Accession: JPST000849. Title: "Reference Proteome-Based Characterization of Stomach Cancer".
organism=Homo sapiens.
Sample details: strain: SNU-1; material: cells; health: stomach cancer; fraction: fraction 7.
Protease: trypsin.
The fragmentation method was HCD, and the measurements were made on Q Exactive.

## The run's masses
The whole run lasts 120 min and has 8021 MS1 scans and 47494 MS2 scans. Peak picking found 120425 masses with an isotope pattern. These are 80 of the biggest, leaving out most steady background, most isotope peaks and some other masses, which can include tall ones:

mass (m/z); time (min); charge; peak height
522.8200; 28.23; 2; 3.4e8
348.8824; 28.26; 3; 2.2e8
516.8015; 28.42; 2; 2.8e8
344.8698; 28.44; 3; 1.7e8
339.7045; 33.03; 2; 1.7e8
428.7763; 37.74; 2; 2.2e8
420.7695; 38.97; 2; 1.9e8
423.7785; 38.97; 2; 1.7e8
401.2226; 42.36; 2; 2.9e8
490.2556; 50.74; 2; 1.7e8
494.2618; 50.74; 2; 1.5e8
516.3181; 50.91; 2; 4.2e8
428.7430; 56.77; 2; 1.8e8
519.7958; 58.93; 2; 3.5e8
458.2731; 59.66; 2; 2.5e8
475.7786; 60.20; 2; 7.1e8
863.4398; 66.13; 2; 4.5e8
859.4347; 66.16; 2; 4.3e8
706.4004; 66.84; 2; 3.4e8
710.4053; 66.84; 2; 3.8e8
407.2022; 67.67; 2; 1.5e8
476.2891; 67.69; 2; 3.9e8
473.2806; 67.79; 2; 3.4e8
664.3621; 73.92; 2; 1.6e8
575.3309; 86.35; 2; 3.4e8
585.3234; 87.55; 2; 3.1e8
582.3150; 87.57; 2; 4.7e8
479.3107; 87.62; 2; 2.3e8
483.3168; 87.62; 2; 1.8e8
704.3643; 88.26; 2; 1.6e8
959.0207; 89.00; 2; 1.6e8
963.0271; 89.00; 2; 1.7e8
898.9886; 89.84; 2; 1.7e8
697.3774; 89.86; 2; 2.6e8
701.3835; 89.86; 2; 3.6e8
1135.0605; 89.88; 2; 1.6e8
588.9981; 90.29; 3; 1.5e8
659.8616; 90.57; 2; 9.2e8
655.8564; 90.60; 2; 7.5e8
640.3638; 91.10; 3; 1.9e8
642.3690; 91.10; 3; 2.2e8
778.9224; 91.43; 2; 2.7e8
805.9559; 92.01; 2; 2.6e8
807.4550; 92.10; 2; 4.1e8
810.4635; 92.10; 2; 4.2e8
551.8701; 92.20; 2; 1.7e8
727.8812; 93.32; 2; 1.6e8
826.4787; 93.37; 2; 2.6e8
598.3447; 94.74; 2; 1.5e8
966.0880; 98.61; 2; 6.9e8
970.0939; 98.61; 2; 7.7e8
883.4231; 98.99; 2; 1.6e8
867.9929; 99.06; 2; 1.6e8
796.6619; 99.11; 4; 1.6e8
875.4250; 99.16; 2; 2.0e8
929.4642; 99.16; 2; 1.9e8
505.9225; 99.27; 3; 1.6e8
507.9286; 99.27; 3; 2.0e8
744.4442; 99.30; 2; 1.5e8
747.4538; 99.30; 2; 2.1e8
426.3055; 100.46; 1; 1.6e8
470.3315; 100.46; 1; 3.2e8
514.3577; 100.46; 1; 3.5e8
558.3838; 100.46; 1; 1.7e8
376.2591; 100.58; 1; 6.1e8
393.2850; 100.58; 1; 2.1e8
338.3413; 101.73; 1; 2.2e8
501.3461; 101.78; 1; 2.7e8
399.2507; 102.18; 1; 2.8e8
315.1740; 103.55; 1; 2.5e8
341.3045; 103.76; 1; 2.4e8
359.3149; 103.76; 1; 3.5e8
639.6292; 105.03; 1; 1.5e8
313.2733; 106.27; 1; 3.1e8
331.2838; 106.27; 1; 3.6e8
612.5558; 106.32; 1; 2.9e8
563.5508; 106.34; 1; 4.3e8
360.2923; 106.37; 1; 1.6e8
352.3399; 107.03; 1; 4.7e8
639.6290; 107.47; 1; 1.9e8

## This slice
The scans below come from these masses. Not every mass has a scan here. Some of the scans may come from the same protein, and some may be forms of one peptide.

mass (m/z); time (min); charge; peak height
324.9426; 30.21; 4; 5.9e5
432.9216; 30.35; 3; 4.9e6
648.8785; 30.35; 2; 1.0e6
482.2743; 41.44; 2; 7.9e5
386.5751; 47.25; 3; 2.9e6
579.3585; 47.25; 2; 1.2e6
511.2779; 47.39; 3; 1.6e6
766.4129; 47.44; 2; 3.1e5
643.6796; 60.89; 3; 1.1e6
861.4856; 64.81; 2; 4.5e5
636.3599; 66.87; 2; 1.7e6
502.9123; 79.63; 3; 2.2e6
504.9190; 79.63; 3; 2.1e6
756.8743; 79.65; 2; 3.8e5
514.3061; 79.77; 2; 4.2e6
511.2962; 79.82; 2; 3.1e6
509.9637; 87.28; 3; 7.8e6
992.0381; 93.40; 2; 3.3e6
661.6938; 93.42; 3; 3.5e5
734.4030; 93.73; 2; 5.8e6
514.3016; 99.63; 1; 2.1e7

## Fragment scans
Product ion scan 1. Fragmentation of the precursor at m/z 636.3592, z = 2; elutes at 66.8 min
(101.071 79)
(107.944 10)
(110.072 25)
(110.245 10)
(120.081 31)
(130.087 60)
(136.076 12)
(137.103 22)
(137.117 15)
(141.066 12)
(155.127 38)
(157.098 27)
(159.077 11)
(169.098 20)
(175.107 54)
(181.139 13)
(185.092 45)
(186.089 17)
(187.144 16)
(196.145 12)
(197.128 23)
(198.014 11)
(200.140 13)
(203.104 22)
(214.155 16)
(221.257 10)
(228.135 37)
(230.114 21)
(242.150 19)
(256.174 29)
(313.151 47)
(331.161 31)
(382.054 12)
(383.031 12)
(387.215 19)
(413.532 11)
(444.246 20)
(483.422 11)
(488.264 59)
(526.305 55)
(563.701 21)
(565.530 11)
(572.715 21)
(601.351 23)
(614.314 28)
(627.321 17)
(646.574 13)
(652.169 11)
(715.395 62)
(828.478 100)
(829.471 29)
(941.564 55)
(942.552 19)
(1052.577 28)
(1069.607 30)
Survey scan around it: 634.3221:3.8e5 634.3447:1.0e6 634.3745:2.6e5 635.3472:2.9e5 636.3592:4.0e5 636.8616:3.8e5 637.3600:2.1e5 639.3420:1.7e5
Best candidate: TTQIINITMTK(+8)
Match confidence: 99%
Fragment ions:
| m/z | ion |
|---|---|
| 101.071 | Imm-Q |
| 137.117 | y1-18 |
| 155.127 | y1 |
| 175.107 | a2 |
| 185.092 | b2-18 |
| 200.140 | IN-28 internal |
| 203.104 | b2 |
| 214.155 | QI-28 internal |
| 228.135 | IN internal |
| 230.114 | TQ internal |
| 242.150 | QI internal |
| 256.174 | y2 |
| 313.151 | b3-18 |
| 331.161 | b3 |
| 387.215 | y3 |
| 444.246 | b4 |
| 488.264 | y4 |
| 526.305 | y9-18^2 |
| 601.351 | y5 |
| 715.395 | y6 |
| 828.478 | y7 |
| 941.564 | y8 |
| 1052.577 | y9-17 |
| 1069.607 | y9 |

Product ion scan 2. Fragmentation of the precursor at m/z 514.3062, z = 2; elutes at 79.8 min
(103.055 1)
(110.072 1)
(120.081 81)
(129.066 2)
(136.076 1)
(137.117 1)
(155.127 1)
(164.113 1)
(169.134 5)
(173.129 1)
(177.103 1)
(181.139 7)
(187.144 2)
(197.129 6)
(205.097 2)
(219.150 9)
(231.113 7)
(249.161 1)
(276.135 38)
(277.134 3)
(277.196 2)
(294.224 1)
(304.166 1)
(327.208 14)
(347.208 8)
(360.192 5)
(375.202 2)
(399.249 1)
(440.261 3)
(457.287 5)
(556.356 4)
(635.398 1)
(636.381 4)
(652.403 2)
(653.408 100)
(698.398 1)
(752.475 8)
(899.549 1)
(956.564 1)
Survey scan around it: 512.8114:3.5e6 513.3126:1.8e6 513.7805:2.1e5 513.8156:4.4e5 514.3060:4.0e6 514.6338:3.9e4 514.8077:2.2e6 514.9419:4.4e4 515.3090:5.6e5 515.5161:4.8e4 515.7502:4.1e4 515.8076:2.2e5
Best candidate: AGFVPVYLR(+6)
Match confidence: 99%
Fragment ions:
| m/z | ion |
|---|---|
| 120.081 | Imm-F |
| 129.066 | b2 |
| 136.076 | Imm-Y |
| 164.113 | y1-17 |
| 169.134 | VP-28 internal |
| 177.103 | GF-28 internal |
| 181.139 | y1 |
| 197.129 | VP internal |
| 205.097 | GF internal |
| 276.135 | b3 |
| 277.196 | y2-17 |
| 294.224 | y2 |
| 304.166 | GFV internal |
| 327.208 | y5^2 |
| 347.208 | a4 |
| 360.192 | PVY internal |
| 375.202 | b4 |
| 440.261 | y3-17 |
| 457.287 | y3 |
| 556.356 | y4 |
| 636.381 | y5-17 |
| 653.408 | y5 |
| 752.475 | y6 |
| 899.549 | y7 |
| 956.564 | y8 |

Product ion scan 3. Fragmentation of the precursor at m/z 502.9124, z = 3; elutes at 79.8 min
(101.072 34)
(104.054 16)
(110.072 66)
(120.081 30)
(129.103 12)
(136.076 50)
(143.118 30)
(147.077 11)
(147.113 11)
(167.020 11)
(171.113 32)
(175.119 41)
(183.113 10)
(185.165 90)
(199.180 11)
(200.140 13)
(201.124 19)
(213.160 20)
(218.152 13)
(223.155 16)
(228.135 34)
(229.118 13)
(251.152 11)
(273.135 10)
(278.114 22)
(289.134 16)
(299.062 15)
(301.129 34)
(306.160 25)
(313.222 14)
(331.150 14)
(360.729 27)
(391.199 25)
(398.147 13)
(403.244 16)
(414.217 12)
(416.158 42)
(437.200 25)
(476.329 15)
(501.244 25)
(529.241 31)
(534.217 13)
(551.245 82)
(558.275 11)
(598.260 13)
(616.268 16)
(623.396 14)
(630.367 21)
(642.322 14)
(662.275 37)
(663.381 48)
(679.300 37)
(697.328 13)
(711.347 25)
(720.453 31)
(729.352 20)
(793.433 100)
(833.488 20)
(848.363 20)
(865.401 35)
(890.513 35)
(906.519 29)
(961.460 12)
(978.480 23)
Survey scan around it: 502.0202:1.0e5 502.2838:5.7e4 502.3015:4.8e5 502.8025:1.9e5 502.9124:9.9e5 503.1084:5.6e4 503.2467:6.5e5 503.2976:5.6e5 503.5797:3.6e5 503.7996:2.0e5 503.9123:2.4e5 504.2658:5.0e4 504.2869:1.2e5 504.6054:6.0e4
Best candidate: LDYHISVQNMMR
Match confidence: 99%
Fragment ions:
| m/z | ion |
|---|---|
| 101.072 | Imm-Q |
| 104.054 | Imm-M |
| 110.072 | Imm-H |
| 136.076 | Imm-Y |
| 175.119 | y1 |
| 201.124 | a2 |
| 229.118 | b2 |
| 289.134 | y2-17 |
| 306.160 | y2 |
| 414.217 | YHI internal |
| 416.158 | DYH internal |
| 437.200 | y3 |
| 501.244 | a4 |
| 529.241 | b4 |
| 534.217 | y4-17 |
| 551.245 | y4 |
| 558.275 | y9^2 |
| 642.322 | b5 |
| 662.275 | y5-17 |
| 679.300 | y5 |
| 697.328 | y11^2 |
| 711.347 | b6-18 |
| 729.352 | b6 |
| 848.363 | y7-17 |
| 865.401 | y7 |
| 961.460 | y8-17 |
| 978.480 | y8 |

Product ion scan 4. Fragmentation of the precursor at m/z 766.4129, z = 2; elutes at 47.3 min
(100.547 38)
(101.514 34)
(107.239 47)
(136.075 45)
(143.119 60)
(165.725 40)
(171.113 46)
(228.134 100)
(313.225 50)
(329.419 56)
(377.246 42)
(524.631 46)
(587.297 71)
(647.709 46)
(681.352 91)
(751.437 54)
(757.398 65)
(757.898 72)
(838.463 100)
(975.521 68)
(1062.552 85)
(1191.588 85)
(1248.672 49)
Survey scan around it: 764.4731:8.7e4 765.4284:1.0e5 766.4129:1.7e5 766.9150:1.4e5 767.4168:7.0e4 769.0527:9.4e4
Best candidate: VAGIESHSELQISR(+6)
Match confidence: 99%
Fragment ions:
| m/z | ion |
|---|---|
| 143.119 | a2 |
| 171.113 | b2 |
| 228.134 | b3 |
| 587.297 | y10-18^2 |
| 681.352 | y12^2 |
| 751.437 | y6 |
| 757.398 | prec-18^2 |
| 757.898 | prec-17^2 |
| 838.463 | y7 |
| 975.521 | y8 |
| 1062.552 | y9 |
| 1191.588 | y10 |

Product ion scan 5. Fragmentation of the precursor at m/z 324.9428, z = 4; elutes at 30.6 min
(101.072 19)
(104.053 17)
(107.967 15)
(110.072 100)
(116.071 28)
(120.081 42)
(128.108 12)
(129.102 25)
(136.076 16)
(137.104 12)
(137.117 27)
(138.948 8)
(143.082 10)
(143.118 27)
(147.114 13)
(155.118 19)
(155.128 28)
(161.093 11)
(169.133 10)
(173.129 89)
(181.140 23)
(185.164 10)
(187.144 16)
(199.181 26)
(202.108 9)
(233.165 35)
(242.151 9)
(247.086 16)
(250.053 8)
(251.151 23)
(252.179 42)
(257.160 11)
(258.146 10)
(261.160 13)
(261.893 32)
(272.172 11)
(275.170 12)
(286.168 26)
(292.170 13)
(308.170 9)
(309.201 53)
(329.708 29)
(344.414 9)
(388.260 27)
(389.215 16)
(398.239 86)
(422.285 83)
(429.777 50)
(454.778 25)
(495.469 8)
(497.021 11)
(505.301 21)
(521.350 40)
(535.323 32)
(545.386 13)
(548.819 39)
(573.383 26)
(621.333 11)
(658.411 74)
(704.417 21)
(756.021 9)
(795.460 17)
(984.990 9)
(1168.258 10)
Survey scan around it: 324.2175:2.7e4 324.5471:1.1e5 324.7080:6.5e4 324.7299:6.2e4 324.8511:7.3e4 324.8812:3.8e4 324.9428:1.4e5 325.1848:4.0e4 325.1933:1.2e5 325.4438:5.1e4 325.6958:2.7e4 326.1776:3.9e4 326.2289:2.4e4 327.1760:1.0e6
Best candidate: TVSTLHHVLQR(+6)
Match confidence: 99%
Fragment ions:
| m/z | ion |
|---|---|
| 101.072 | Imm-Q |
| 110.072 | Imm-H |
| 173.129 | a2 |
| 181.140 | y1 |
| 242.151 | LQ internal |
| 251.151 | LH internal |
| 292.170 | y2-17 |
| 309.201 | y2 |
| 329.708 | y5^2 |
| 398.239 | y6^2 |
| 422.285 | y3 |
| 454.778 | y7^2 |
| 505.301 | y8^2 |
| 521.350 | y4 |
| 548.819 | y9^2 |
| 621.333 | b6-18 |
| 658.411 | y5 |
| 795.460 | y6 |

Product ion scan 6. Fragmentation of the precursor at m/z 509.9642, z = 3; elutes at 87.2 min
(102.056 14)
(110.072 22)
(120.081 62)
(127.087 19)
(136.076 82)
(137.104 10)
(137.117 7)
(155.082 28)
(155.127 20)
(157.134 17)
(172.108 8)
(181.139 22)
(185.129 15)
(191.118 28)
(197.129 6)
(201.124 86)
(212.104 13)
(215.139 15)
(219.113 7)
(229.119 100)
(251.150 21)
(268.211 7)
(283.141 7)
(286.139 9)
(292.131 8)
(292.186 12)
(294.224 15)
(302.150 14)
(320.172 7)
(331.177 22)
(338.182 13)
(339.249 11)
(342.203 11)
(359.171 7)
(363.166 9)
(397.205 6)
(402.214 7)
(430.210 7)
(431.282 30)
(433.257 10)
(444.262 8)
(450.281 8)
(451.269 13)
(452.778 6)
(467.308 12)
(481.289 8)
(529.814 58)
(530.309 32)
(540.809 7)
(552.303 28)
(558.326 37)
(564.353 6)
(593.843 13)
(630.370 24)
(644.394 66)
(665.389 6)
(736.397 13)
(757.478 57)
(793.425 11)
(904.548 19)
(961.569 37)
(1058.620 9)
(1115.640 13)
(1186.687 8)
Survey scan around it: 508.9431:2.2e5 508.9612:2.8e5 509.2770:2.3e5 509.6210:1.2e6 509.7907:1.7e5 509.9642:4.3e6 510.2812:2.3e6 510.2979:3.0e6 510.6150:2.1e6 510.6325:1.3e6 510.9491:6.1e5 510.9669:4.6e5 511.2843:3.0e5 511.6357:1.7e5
Best candidate: VEIAGPGFINVHLR(+6)
Match confidence: 99%
Fragment ions:
| m/z | ion |
|---|---|
| 102.056 | Imm-E |
| 110.072 | Imm-H |
| 120.081 | Imm-F |
| 127.087 | GP-28 internal |
| 155.082 | GP internal |
| 157.134 | IA-28 internal |
| 181.139 | y1 |
| 185.129 | IA internal |
| 201.124 | a2 |
| 212.104 | GPG internal |
| 229.119 | b2 |
| 251.150 | HL internal |
| 283.141 | AGPG internal |
| 294.224 | y2 |
| 302.150 | PGF internal |
| 342.203 | b3 |
| 359.171 | GPGF internal |
| 431.282 | y3 |
| 444.262 | y7-17^2 |
| 452.778 | y7^2 |
| 481.289 | y8^2 |
| 529.814 | y9^2 |
| 558.326 | y10^2 |
| 593.843 | y11^2 |
| 644.394 | y5 |
| 757.478 | y6 |
| 904.548 | y7 |
| 961.569 | y8 |
| 1058.620 | y9 |
| 1115.640 | y10 |
| 1186.687 | y11 |

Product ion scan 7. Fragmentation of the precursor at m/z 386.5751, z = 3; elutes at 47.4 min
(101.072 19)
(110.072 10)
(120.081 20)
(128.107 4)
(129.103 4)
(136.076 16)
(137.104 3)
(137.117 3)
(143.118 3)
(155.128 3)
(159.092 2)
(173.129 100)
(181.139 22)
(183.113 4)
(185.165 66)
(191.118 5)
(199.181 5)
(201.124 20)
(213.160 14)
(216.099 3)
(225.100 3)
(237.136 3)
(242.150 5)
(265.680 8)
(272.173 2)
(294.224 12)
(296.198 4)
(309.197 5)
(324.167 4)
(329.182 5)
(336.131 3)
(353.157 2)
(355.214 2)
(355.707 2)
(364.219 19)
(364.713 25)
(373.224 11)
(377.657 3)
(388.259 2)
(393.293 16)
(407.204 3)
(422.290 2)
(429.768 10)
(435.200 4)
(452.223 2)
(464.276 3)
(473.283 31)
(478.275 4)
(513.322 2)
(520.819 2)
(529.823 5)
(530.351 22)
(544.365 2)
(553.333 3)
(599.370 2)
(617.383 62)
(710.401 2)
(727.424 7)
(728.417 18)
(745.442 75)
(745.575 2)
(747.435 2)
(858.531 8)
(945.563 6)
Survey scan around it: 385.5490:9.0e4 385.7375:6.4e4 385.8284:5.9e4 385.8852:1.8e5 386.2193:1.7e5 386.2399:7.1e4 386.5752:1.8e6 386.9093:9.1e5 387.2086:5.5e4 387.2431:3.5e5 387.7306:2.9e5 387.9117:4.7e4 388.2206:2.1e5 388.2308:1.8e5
Best candidate: VLSIQSHVIR(+6)
Match confidence: 99%
Fragment ions:
| m/z | ion |
|---|---|
| 101.072 | Imm-Q |
| 110.072 | Imm-H |
| 173.129 | LS-28 internal |
| 181.139 | y1 |
| 183.113 | LS-18 internal |
| 185.165 | a2 |
| 201.124 | LS internal |
| 213.160 | b2 |
| 216.099 | QS internal |
| 225.100 | SH internal |
| 237.136 | HV internal |
| 242.150 | IQ internal |
| 265.680 | y4^2 |
| 294.224 | y2 |
| 309.197 | y5^2 |
| 324.167 | SHV internal |
| 329.182 | SIQ internal |
| 353.157 | QSH internal |
| 364.219 | y6-18^2 |
| 364.713 | y6-17^2 |
| 373.224 | y6^2 |
| 393.293 | y3 |
| 429.768 | y7^2 |
| 452.223 | QSHV internal |
| 464.276 | y8-18^2 |
| 473.283 | y8^2 |
| 513.322 | y4-17 |
| 520.819 | y9-18^2 |
| 529.823 | y9^2 |
| 530.351 | y4 |
| 599.370 | y5-18 |
| 617.383 | y5 |
| 728.417 | y6-17 |
| 745.442 | y6 |
| 858.531 | y7 |
| 945.563 | y8 |

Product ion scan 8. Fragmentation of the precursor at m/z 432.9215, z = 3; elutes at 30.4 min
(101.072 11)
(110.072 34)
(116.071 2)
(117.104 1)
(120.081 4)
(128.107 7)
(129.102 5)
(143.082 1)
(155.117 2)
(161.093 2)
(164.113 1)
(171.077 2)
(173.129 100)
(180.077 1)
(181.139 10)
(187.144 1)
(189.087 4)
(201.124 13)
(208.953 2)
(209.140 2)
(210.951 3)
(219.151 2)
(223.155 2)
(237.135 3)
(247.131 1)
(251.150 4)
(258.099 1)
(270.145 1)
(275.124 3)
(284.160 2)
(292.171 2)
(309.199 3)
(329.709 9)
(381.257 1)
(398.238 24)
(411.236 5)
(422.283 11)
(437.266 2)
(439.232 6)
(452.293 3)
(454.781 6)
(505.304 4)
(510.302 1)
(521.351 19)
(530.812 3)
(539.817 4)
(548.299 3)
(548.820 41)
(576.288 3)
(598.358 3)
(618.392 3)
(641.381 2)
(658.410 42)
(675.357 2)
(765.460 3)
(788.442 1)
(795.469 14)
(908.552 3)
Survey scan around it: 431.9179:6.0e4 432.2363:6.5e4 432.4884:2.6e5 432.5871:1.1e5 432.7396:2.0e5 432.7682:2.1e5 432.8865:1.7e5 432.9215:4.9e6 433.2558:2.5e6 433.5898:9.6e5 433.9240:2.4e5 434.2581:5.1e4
Same neutral mass as scan 5, in a different charge state and at about the same time. The peaks in common include that scan's y4, y5, y5^2, y6, y6^2, y7^2, y8^2 and y9^2.
Best candidate: TVSTLHHVLQR(+6)
Match confidence: 99%
Fragment ions:
| m/z | ion |
|---|---|
| 101.072 | Imm-Q |
| 110.072 | Imm-H |
| 161.093 | ST-28 internal |
| 164.113 | y1-17 |
| 171.077 | ST-18 internal |
| 173.129 | a2 |
| 181.139 | y1 |
| 189.087 | ST internal |
| 201.124 | b2 |
| 209.140 | HV-28 internal |
| 223.155 | LH-28 internal |
| 237.135 | HV internal |
| 247.131 | HH-28 internal |
| 251.150 | LH internal |
| 270.145 | b3-18 |
| 275.124 | HH internal |
| 292.171 | y2-17 |
| 309.199 | y2 |
| 329.709 | y5^2 |
| 398.238 | y6^2 |
| 422.283 | y3 |
| 439.232 | STLH internal |
| 454.781 | y7^2 |
| 505.304 | y8^2 |
| 521.351 | y4 |
| 539.817 | y9-18^2 |
| 548.820 | y9^2 |
| 598.358 | y10^2 |
| 641.381 | y5-17 |
| 658.410 | y5 |
| 795.469 | y6 |
| 908.552 | y7 |

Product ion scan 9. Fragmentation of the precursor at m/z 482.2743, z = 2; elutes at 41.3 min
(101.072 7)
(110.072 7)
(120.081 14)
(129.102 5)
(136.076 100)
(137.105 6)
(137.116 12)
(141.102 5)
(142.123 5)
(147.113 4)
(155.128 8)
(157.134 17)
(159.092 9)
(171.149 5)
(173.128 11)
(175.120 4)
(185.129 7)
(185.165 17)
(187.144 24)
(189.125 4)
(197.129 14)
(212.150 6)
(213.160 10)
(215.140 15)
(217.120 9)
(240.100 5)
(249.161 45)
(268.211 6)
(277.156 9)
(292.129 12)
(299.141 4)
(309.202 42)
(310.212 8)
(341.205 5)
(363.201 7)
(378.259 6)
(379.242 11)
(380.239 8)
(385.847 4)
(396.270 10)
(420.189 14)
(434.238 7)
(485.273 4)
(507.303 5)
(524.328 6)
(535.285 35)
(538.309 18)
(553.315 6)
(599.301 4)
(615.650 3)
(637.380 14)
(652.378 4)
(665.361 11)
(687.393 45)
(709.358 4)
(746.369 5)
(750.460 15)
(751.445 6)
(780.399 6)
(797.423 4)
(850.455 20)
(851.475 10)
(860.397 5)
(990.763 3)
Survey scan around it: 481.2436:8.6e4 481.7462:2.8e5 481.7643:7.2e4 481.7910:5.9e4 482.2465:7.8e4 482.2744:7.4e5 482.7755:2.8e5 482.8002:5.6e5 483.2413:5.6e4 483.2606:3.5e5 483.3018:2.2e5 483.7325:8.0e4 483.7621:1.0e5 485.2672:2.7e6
Best candidate: LYYQQLK(+8)
Match confidence: 99%
Fragment ions:
| m/z | ion |
|---|---|
| 101.072 | Imm-Q |
| 136.076 | Imm-Y |
| 137.116 | y1-18 |
| 155.128 | y1 |
| 249.161 | a2 |
| 268.211 | y2 |
| 277.156 | b2 |
| 378.259 | y3-18 |
| 379.242 | y3-17 |
| 396.270 | y3 |
| 420.189 | YQQ internal |
| 507.303 | y4-17 |
| 524.328 | y4 |
| 687.393 | y5 |
| 850.455 | y6 |

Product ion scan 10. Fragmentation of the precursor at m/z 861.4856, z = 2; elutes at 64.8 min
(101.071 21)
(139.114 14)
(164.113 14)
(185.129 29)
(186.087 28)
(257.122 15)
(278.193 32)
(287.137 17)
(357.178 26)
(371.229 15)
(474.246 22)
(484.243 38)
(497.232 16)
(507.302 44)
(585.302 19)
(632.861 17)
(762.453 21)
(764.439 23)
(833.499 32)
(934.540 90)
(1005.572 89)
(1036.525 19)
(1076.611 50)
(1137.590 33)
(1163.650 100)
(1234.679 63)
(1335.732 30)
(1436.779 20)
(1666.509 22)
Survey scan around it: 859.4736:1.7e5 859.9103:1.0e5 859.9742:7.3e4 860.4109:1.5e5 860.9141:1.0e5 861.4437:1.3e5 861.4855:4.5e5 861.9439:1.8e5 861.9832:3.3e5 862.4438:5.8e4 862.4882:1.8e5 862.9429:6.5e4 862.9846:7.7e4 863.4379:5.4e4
Best candidate: IATTTASAATAAAIGATPR(+6)
Match confidence: 90%
Fragment ions:
| m/z | ion |
|---|---|
| 164.113 | y1-17 |
| 185.129 | b2 |
| 278.193 | y2 |
| 507.302 | y5 |
| 762.453 | y8 |
| 833.499 | y9 |
| 934.540 | y10 |
| 1005.572 | y11 |
| 1076.611 | y12 |
| 1163.650 | y13 |
| 1234.679 | y14 |
| 1335.732 | y15 |
| 1436.779 | y16 |

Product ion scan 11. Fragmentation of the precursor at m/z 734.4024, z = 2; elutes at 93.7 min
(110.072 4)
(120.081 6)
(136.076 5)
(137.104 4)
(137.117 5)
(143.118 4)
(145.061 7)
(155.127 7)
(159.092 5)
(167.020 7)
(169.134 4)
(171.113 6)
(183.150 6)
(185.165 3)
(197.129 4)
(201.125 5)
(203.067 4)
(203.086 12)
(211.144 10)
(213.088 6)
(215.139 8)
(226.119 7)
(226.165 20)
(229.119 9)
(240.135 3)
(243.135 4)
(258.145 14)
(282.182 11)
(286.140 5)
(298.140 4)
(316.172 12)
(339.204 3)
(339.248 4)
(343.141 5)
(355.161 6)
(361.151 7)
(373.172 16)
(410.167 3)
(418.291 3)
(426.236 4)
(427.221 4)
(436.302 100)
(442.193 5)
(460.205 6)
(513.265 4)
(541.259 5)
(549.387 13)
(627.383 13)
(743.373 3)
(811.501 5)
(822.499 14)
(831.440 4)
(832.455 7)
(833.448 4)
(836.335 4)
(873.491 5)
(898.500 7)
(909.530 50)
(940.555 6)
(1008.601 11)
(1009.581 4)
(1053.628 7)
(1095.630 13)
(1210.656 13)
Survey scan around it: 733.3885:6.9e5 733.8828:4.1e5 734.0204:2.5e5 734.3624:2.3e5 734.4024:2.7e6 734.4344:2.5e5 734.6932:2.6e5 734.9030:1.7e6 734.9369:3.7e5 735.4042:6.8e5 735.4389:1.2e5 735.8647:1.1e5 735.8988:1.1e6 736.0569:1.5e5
Best candidate: SGLDSVSSWLPLAK(+8)
Match confidence: 99%
Fragment ions:
| m/z | ion |
|---|---|
| 137.117 | y1-18 |
| 143.118 | GL-28 internal |
| 145.061 | b2 |
| 155.127 | y1 |
| 159.092 | Imm-W |
| 171.113 | GL internal |
| 183.150 | LP-28 internal |
| 201.125 | LD-28 internal |
| 203.067 | DS internal |
| 211.144 | LP internal |
| 226.165 | y2 |
| 229.119 | LD internal |
| 240.135 | b3-18 |
| 258.145 | b3 |
| 282.182 | PLA internal |
| 286.140 | GLD internal |
| 339.248 | y3 |
| 343.141 | SSW-18 internal |
| 355.161 | b4-18 |
| 361.151 | SSW internal |
| 373.172 | b4 |
| 418.291 | y4-18 |
| 436.302 | y4 |
| 442.193 | b5-18 |
| 460.205 | b5 |
| 541.259 | b6-18 |
| 549.387 | y5 |
| 822.499 | y7 |
| 909.530 | y8 |
| 1008.601 | y9 |
| 1095.630 | y10 |
| 1210.656 | y11 |

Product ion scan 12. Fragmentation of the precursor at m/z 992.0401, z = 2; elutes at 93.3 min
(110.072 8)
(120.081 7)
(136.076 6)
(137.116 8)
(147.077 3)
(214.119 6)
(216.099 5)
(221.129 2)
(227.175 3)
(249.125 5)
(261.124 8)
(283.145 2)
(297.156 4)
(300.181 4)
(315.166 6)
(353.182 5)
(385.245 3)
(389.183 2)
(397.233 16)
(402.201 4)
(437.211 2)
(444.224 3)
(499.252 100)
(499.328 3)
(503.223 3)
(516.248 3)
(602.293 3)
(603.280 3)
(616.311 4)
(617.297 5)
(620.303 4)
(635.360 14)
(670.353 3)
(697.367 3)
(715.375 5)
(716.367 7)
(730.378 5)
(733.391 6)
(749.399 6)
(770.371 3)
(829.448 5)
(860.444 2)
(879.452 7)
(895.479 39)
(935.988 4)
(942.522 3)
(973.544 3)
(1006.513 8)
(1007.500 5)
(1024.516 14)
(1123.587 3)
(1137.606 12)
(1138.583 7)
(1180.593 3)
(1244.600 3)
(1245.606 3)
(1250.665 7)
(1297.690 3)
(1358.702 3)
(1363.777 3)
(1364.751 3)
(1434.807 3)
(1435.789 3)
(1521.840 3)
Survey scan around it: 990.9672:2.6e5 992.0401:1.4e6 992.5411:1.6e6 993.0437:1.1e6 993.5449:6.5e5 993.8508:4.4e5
Best candidate: VNTFSALLLEPYK(+8)PPSAQ
Match confidence: 99%
Fragment ions:
| m/z | ion |
|---|---|
| 120.081 | Imm-F |
| 136.076 | Imm-Y |
| 147.077 | y1 |
| 214.119 | b2 |
| 216.099 | NT internal |
| 221.129 | TF-28 internal |
| 227.175 | LL internal |
| 249.125 | TF internal |
| 261.124 | PY internal |
| 297.156 | b3-18 |
| 300.181 | YK(+8) internal |
| 315.166 | b3 |
| 353.182 | PPSA internal |
| 385.245 | SALL internal |
| 397.233 | PYK(+8) internal |
| 402.201 | y4 |
| 444.224 | b4-18 |
| 499.252 | y5 |
| 602.293 | b6-18 |
| 603.280 | b6-17 |
| 620.303 | b6 |
| 635.360 | y6 |
| 715.375 | b7-18 |
| 716.367 | b7-17 |
| 733.391 | b7 |
| 829.448 | b8-17 |
| 895.479 | y8 |
| 1006.513 | y9-18 |
| 1007.500 | y9-17 |
| 1024.516 | y9 |
| 1137.606 | y10 |
| 1363.777 | y12 |
| 1434.807 | y13 |
| 1521.840 | y14 |

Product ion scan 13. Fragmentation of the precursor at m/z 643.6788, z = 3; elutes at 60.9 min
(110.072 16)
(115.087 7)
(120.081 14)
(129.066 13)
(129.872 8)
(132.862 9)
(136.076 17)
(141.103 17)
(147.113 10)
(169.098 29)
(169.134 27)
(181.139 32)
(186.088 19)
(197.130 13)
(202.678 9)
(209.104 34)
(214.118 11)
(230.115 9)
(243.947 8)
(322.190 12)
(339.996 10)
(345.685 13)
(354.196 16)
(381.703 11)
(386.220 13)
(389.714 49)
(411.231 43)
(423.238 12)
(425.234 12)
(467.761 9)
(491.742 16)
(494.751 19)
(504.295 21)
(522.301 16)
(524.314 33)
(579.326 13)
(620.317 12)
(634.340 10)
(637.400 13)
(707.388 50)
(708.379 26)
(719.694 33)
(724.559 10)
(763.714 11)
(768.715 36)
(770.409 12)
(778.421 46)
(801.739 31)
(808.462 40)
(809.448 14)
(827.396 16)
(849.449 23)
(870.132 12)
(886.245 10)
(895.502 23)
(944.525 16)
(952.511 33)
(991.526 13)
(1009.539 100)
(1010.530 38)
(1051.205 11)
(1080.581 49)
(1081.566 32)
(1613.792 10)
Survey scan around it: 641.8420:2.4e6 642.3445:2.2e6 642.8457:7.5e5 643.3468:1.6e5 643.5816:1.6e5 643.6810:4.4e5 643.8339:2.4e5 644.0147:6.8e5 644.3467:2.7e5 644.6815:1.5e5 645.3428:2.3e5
Best candidate: AHLTVGQAAAGGSGNLLTER(+6)
Match confidence: 99%
Fragment ions:
| m/z | ion |
|---|---|
| 110.072 | Imm-H |
| 129.066 | AG internal |
| 181.139 | y1 |
| 186.088 | GQ internal |
| 209.104 | b2 |
| 214.118 | AAA internal |
| 322.190 | b3 |
| 345.685 | b7-17^2 |
| 354.196 | b7^2 |
| 389.714 | b8^2 |
| 411.231 | y3 |
| 423.238 | b4 |
| 425.234 | b9^2 |
| 467.761 | y9-18^2 |
| 504.295 | b5-18 |
| 522.301 | b5 |
| 524.314 | y4 |
| 579.326 | b6 |
| 637.400 | y5 |
| 707.388 | b7 |
| 778.421 | b8 |
| 808.462 | y7 |
| 849.449 | b9 |
| 895.502 | y8 |
| 952.511 | y9 |
| 991.526 | y10-18 |
| 1009.539 | y10 |
| 1080.581 | y11 |

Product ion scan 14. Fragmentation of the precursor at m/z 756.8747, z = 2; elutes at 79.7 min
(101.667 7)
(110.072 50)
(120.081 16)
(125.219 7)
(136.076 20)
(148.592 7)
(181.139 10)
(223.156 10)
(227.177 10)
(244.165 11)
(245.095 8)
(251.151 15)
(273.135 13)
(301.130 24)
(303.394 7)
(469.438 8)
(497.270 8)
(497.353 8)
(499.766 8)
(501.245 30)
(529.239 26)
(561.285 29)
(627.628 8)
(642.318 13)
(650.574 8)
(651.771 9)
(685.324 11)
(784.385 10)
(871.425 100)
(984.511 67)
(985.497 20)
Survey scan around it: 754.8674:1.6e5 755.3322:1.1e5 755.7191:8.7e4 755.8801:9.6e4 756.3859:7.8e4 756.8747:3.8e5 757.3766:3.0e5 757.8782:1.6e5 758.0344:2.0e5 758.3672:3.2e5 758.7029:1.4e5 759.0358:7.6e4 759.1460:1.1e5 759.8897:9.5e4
Relative to scan 3, this peptide measures about 6.02 Da heavier. The peaks in common include that scan's b4 and b5. Moved by the same mass, divided by the ion's charge: scan 3's y1 to 181.139, y5 to 685.324, y7 to 871.425, y8 to 984.511, y9^2 to 561.285.
Best candidate: LDYHISVQNMMR(+6)
Match confidence: 99%
Fragment ions:
| m/z | ion |
|---|---|
| 110.072 | Imm-H |
| 136.076 | Imm-Y |
| 181.139 | y1 |
| 223.156 | HI-28 internal |
| 251.151 | HI internal |
| 273.135 | YH-28 internal |
| 301.130 | YH internal |
| 501.245 | a4 |
| 529.239 | b4 |
| 561.285 | y9^2 |
| 642.318 | b5 |
| 685.324 | y5 |
| 784.385 | y6 |
| 871.425 | y7 |
| 984.511 | y8 |

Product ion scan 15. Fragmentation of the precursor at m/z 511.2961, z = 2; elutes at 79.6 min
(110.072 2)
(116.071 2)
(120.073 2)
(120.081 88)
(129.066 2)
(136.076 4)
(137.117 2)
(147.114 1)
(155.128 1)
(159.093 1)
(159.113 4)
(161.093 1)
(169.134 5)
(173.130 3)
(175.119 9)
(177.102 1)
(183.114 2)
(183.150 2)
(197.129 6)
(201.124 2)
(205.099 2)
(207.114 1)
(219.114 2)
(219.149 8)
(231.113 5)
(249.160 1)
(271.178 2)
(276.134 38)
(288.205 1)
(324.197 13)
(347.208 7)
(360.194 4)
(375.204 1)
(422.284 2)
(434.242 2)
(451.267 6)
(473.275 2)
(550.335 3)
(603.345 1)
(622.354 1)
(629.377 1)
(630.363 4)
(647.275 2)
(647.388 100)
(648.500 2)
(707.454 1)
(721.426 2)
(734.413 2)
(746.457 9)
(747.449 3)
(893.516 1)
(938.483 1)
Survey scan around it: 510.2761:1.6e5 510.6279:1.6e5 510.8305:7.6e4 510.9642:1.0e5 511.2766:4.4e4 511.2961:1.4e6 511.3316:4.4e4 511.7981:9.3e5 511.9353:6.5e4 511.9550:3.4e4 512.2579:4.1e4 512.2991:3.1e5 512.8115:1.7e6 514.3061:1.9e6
Against scan 2, the neutral mass is about 6.02 Da lighter. Recurring here: scan 2's b2, b3 and b4. Moved by the same mass: that scan's y1 to 175.119, y2 to 288.205, y3 to 451.267, y4 to 550.335, y5 to 647.388.
Best candidate: AGFVPVYLR
Match confidence: 99%
Fragment ions:
| m/z | ion |
|---|---|
| 120.081 | Imm-F |
| 129.066 | b2 |
| 136.076 | Imm-Y |
| 169.134 | VP-28 internal |
| 175.119 | y1 |
| 177.102 | GF-28 internal |
| 197.129 | VP internal |
| 205.099 | GF internal |
| 271.178 | y2-17 |
| 276.134 | b3 |
| 288.205 | y2 |
| 324.197 | y5^2 |
| 347.208 | a4 |
| 360.194 | PVY internal |
| 375.204 | b4 |
| 434.242 | y3-17 |
| 451.267 | y3 |
| 473.275 | PVYL internal |
| 550.335 | y4 |
| 630.363 | y5-17 |
| 647.388 | y5 |
| 746.457 | y6 |

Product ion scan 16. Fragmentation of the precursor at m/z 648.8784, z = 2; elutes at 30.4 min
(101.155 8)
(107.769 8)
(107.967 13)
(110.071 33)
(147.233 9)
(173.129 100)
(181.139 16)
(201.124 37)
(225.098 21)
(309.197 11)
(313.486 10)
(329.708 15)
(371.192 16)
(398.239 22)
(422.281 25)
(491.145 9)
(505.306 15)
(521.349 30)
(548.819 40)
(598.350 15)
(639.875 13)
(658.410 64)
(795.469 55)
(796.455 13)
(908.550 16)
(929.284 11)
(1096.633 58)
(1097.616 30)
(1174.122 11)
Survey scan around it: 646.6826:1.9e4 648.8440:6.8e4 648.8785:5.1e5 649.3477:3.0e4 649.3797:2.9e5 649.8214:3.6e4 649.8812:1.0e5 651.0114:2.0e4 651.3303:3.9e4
Same neutral mass as scan 5, in a different charge state and at about the same time. Recurring here: that scan's y3, y4, y5, y5^2, y6, y6^2, y8^2 and y9^2.
Best candidate: TVSTLHHVLQR(+6)
Match confidence: 99%
Fragment ions:
| m/z | ion |
|---|---|
| 110.071 | Imm-H |
| 173.129 | a2 |
| 181.139 | y1 |
| 201.124 | b2 |
| 309.197 | y2 |
| 329.708 | y5^2 |
| 371.192 | b4-18 |
| 398.239 | y6^2 |
| 422.281 | y3 |
| 505.306 | y8^2 |
| 521.349 | y4 |
| 548.819 | y9^2 |
| 598.350 | y10^2 |
| 639.875 | prec-18^2 |
| 658.410 | y5 |
| 795.469 | y6 |
| 908.550 | y7 |
| 1096.633 | y9 |

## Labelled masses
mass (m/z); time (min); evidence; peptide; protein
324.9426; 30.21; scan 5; TVSTLHHVLQR(+6); PDXK
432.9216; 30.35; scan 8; TVSTLHHVLQR(+6); PDXK
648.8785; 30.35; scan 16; TVSTLHHVLQR(+6); PDXK
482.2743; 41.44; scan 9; LYYQQLK(+8); USP7
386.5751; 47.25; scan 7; VLSIQSHVIR(+6); PDXK
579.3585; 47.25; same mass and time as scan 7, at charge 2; VLSIQSHVIR(+6); PDXK
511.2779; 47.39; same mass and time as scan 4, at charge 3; VAGIESHSELQISR(+6); NUMA1
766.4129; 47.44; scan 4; VAGIESHSELQISR(+6); NUMA1
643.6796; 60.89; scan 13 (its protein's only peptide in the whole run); AHLTVGQAAAGGSGNLLTER(+6); PKP2 (rests on one peptide)
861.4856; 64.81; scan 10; IATTTASAATAAAIGATPR(+6); NUMA1
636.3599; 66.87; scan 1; TTQIINITMTK(+8); NUMA1
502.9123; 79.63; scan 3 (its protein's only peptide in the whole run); LDYHISVQNMMR; ATP5PB (rests on one peptide)
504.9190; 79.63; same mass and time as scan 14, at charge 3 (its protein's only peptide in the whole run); LDYHISVQNMMR(+6); ATP5PB (rests on one peptide)
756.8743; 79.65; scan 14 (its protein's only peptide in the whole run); LDYHISVQNMMR(+6); ATP5PB (rests on one peptide)
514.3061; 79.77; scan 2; AGFVPVYLR(+6); NAT10
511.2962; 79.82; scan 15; AGFVPVYLR; NAT10
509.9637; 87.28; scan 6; VEIAGPGFINVHLR(+6); RARS1
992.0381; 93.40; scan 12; VNTFSALLLEPYK(+8)PPSAQ; GET3
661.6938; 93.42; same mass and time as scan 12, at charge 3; VNTFSALLLEPYK(+8)PPSAQ; GET3
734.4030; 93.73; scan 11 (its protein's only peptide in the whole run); SGLDSVSSWLPLAK(+8); AAGAB (rests on one peptide)
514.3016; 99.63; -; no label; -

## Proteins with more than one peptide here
- Scans 1, 4 and 10: 3 peptides of Nuclear mitotic apparatus protein 1 (NUMA1, Q14980). These scans cover residues 856-869, 1811-1821 and 2090-2108 of its 2115 residues.
- Scans 5, 7, 8 and 16: 2 peptides of Pyridoxal kinase (PDXK, O00764). These scans cover residues 7-16 and 259-269 of its 312 residues.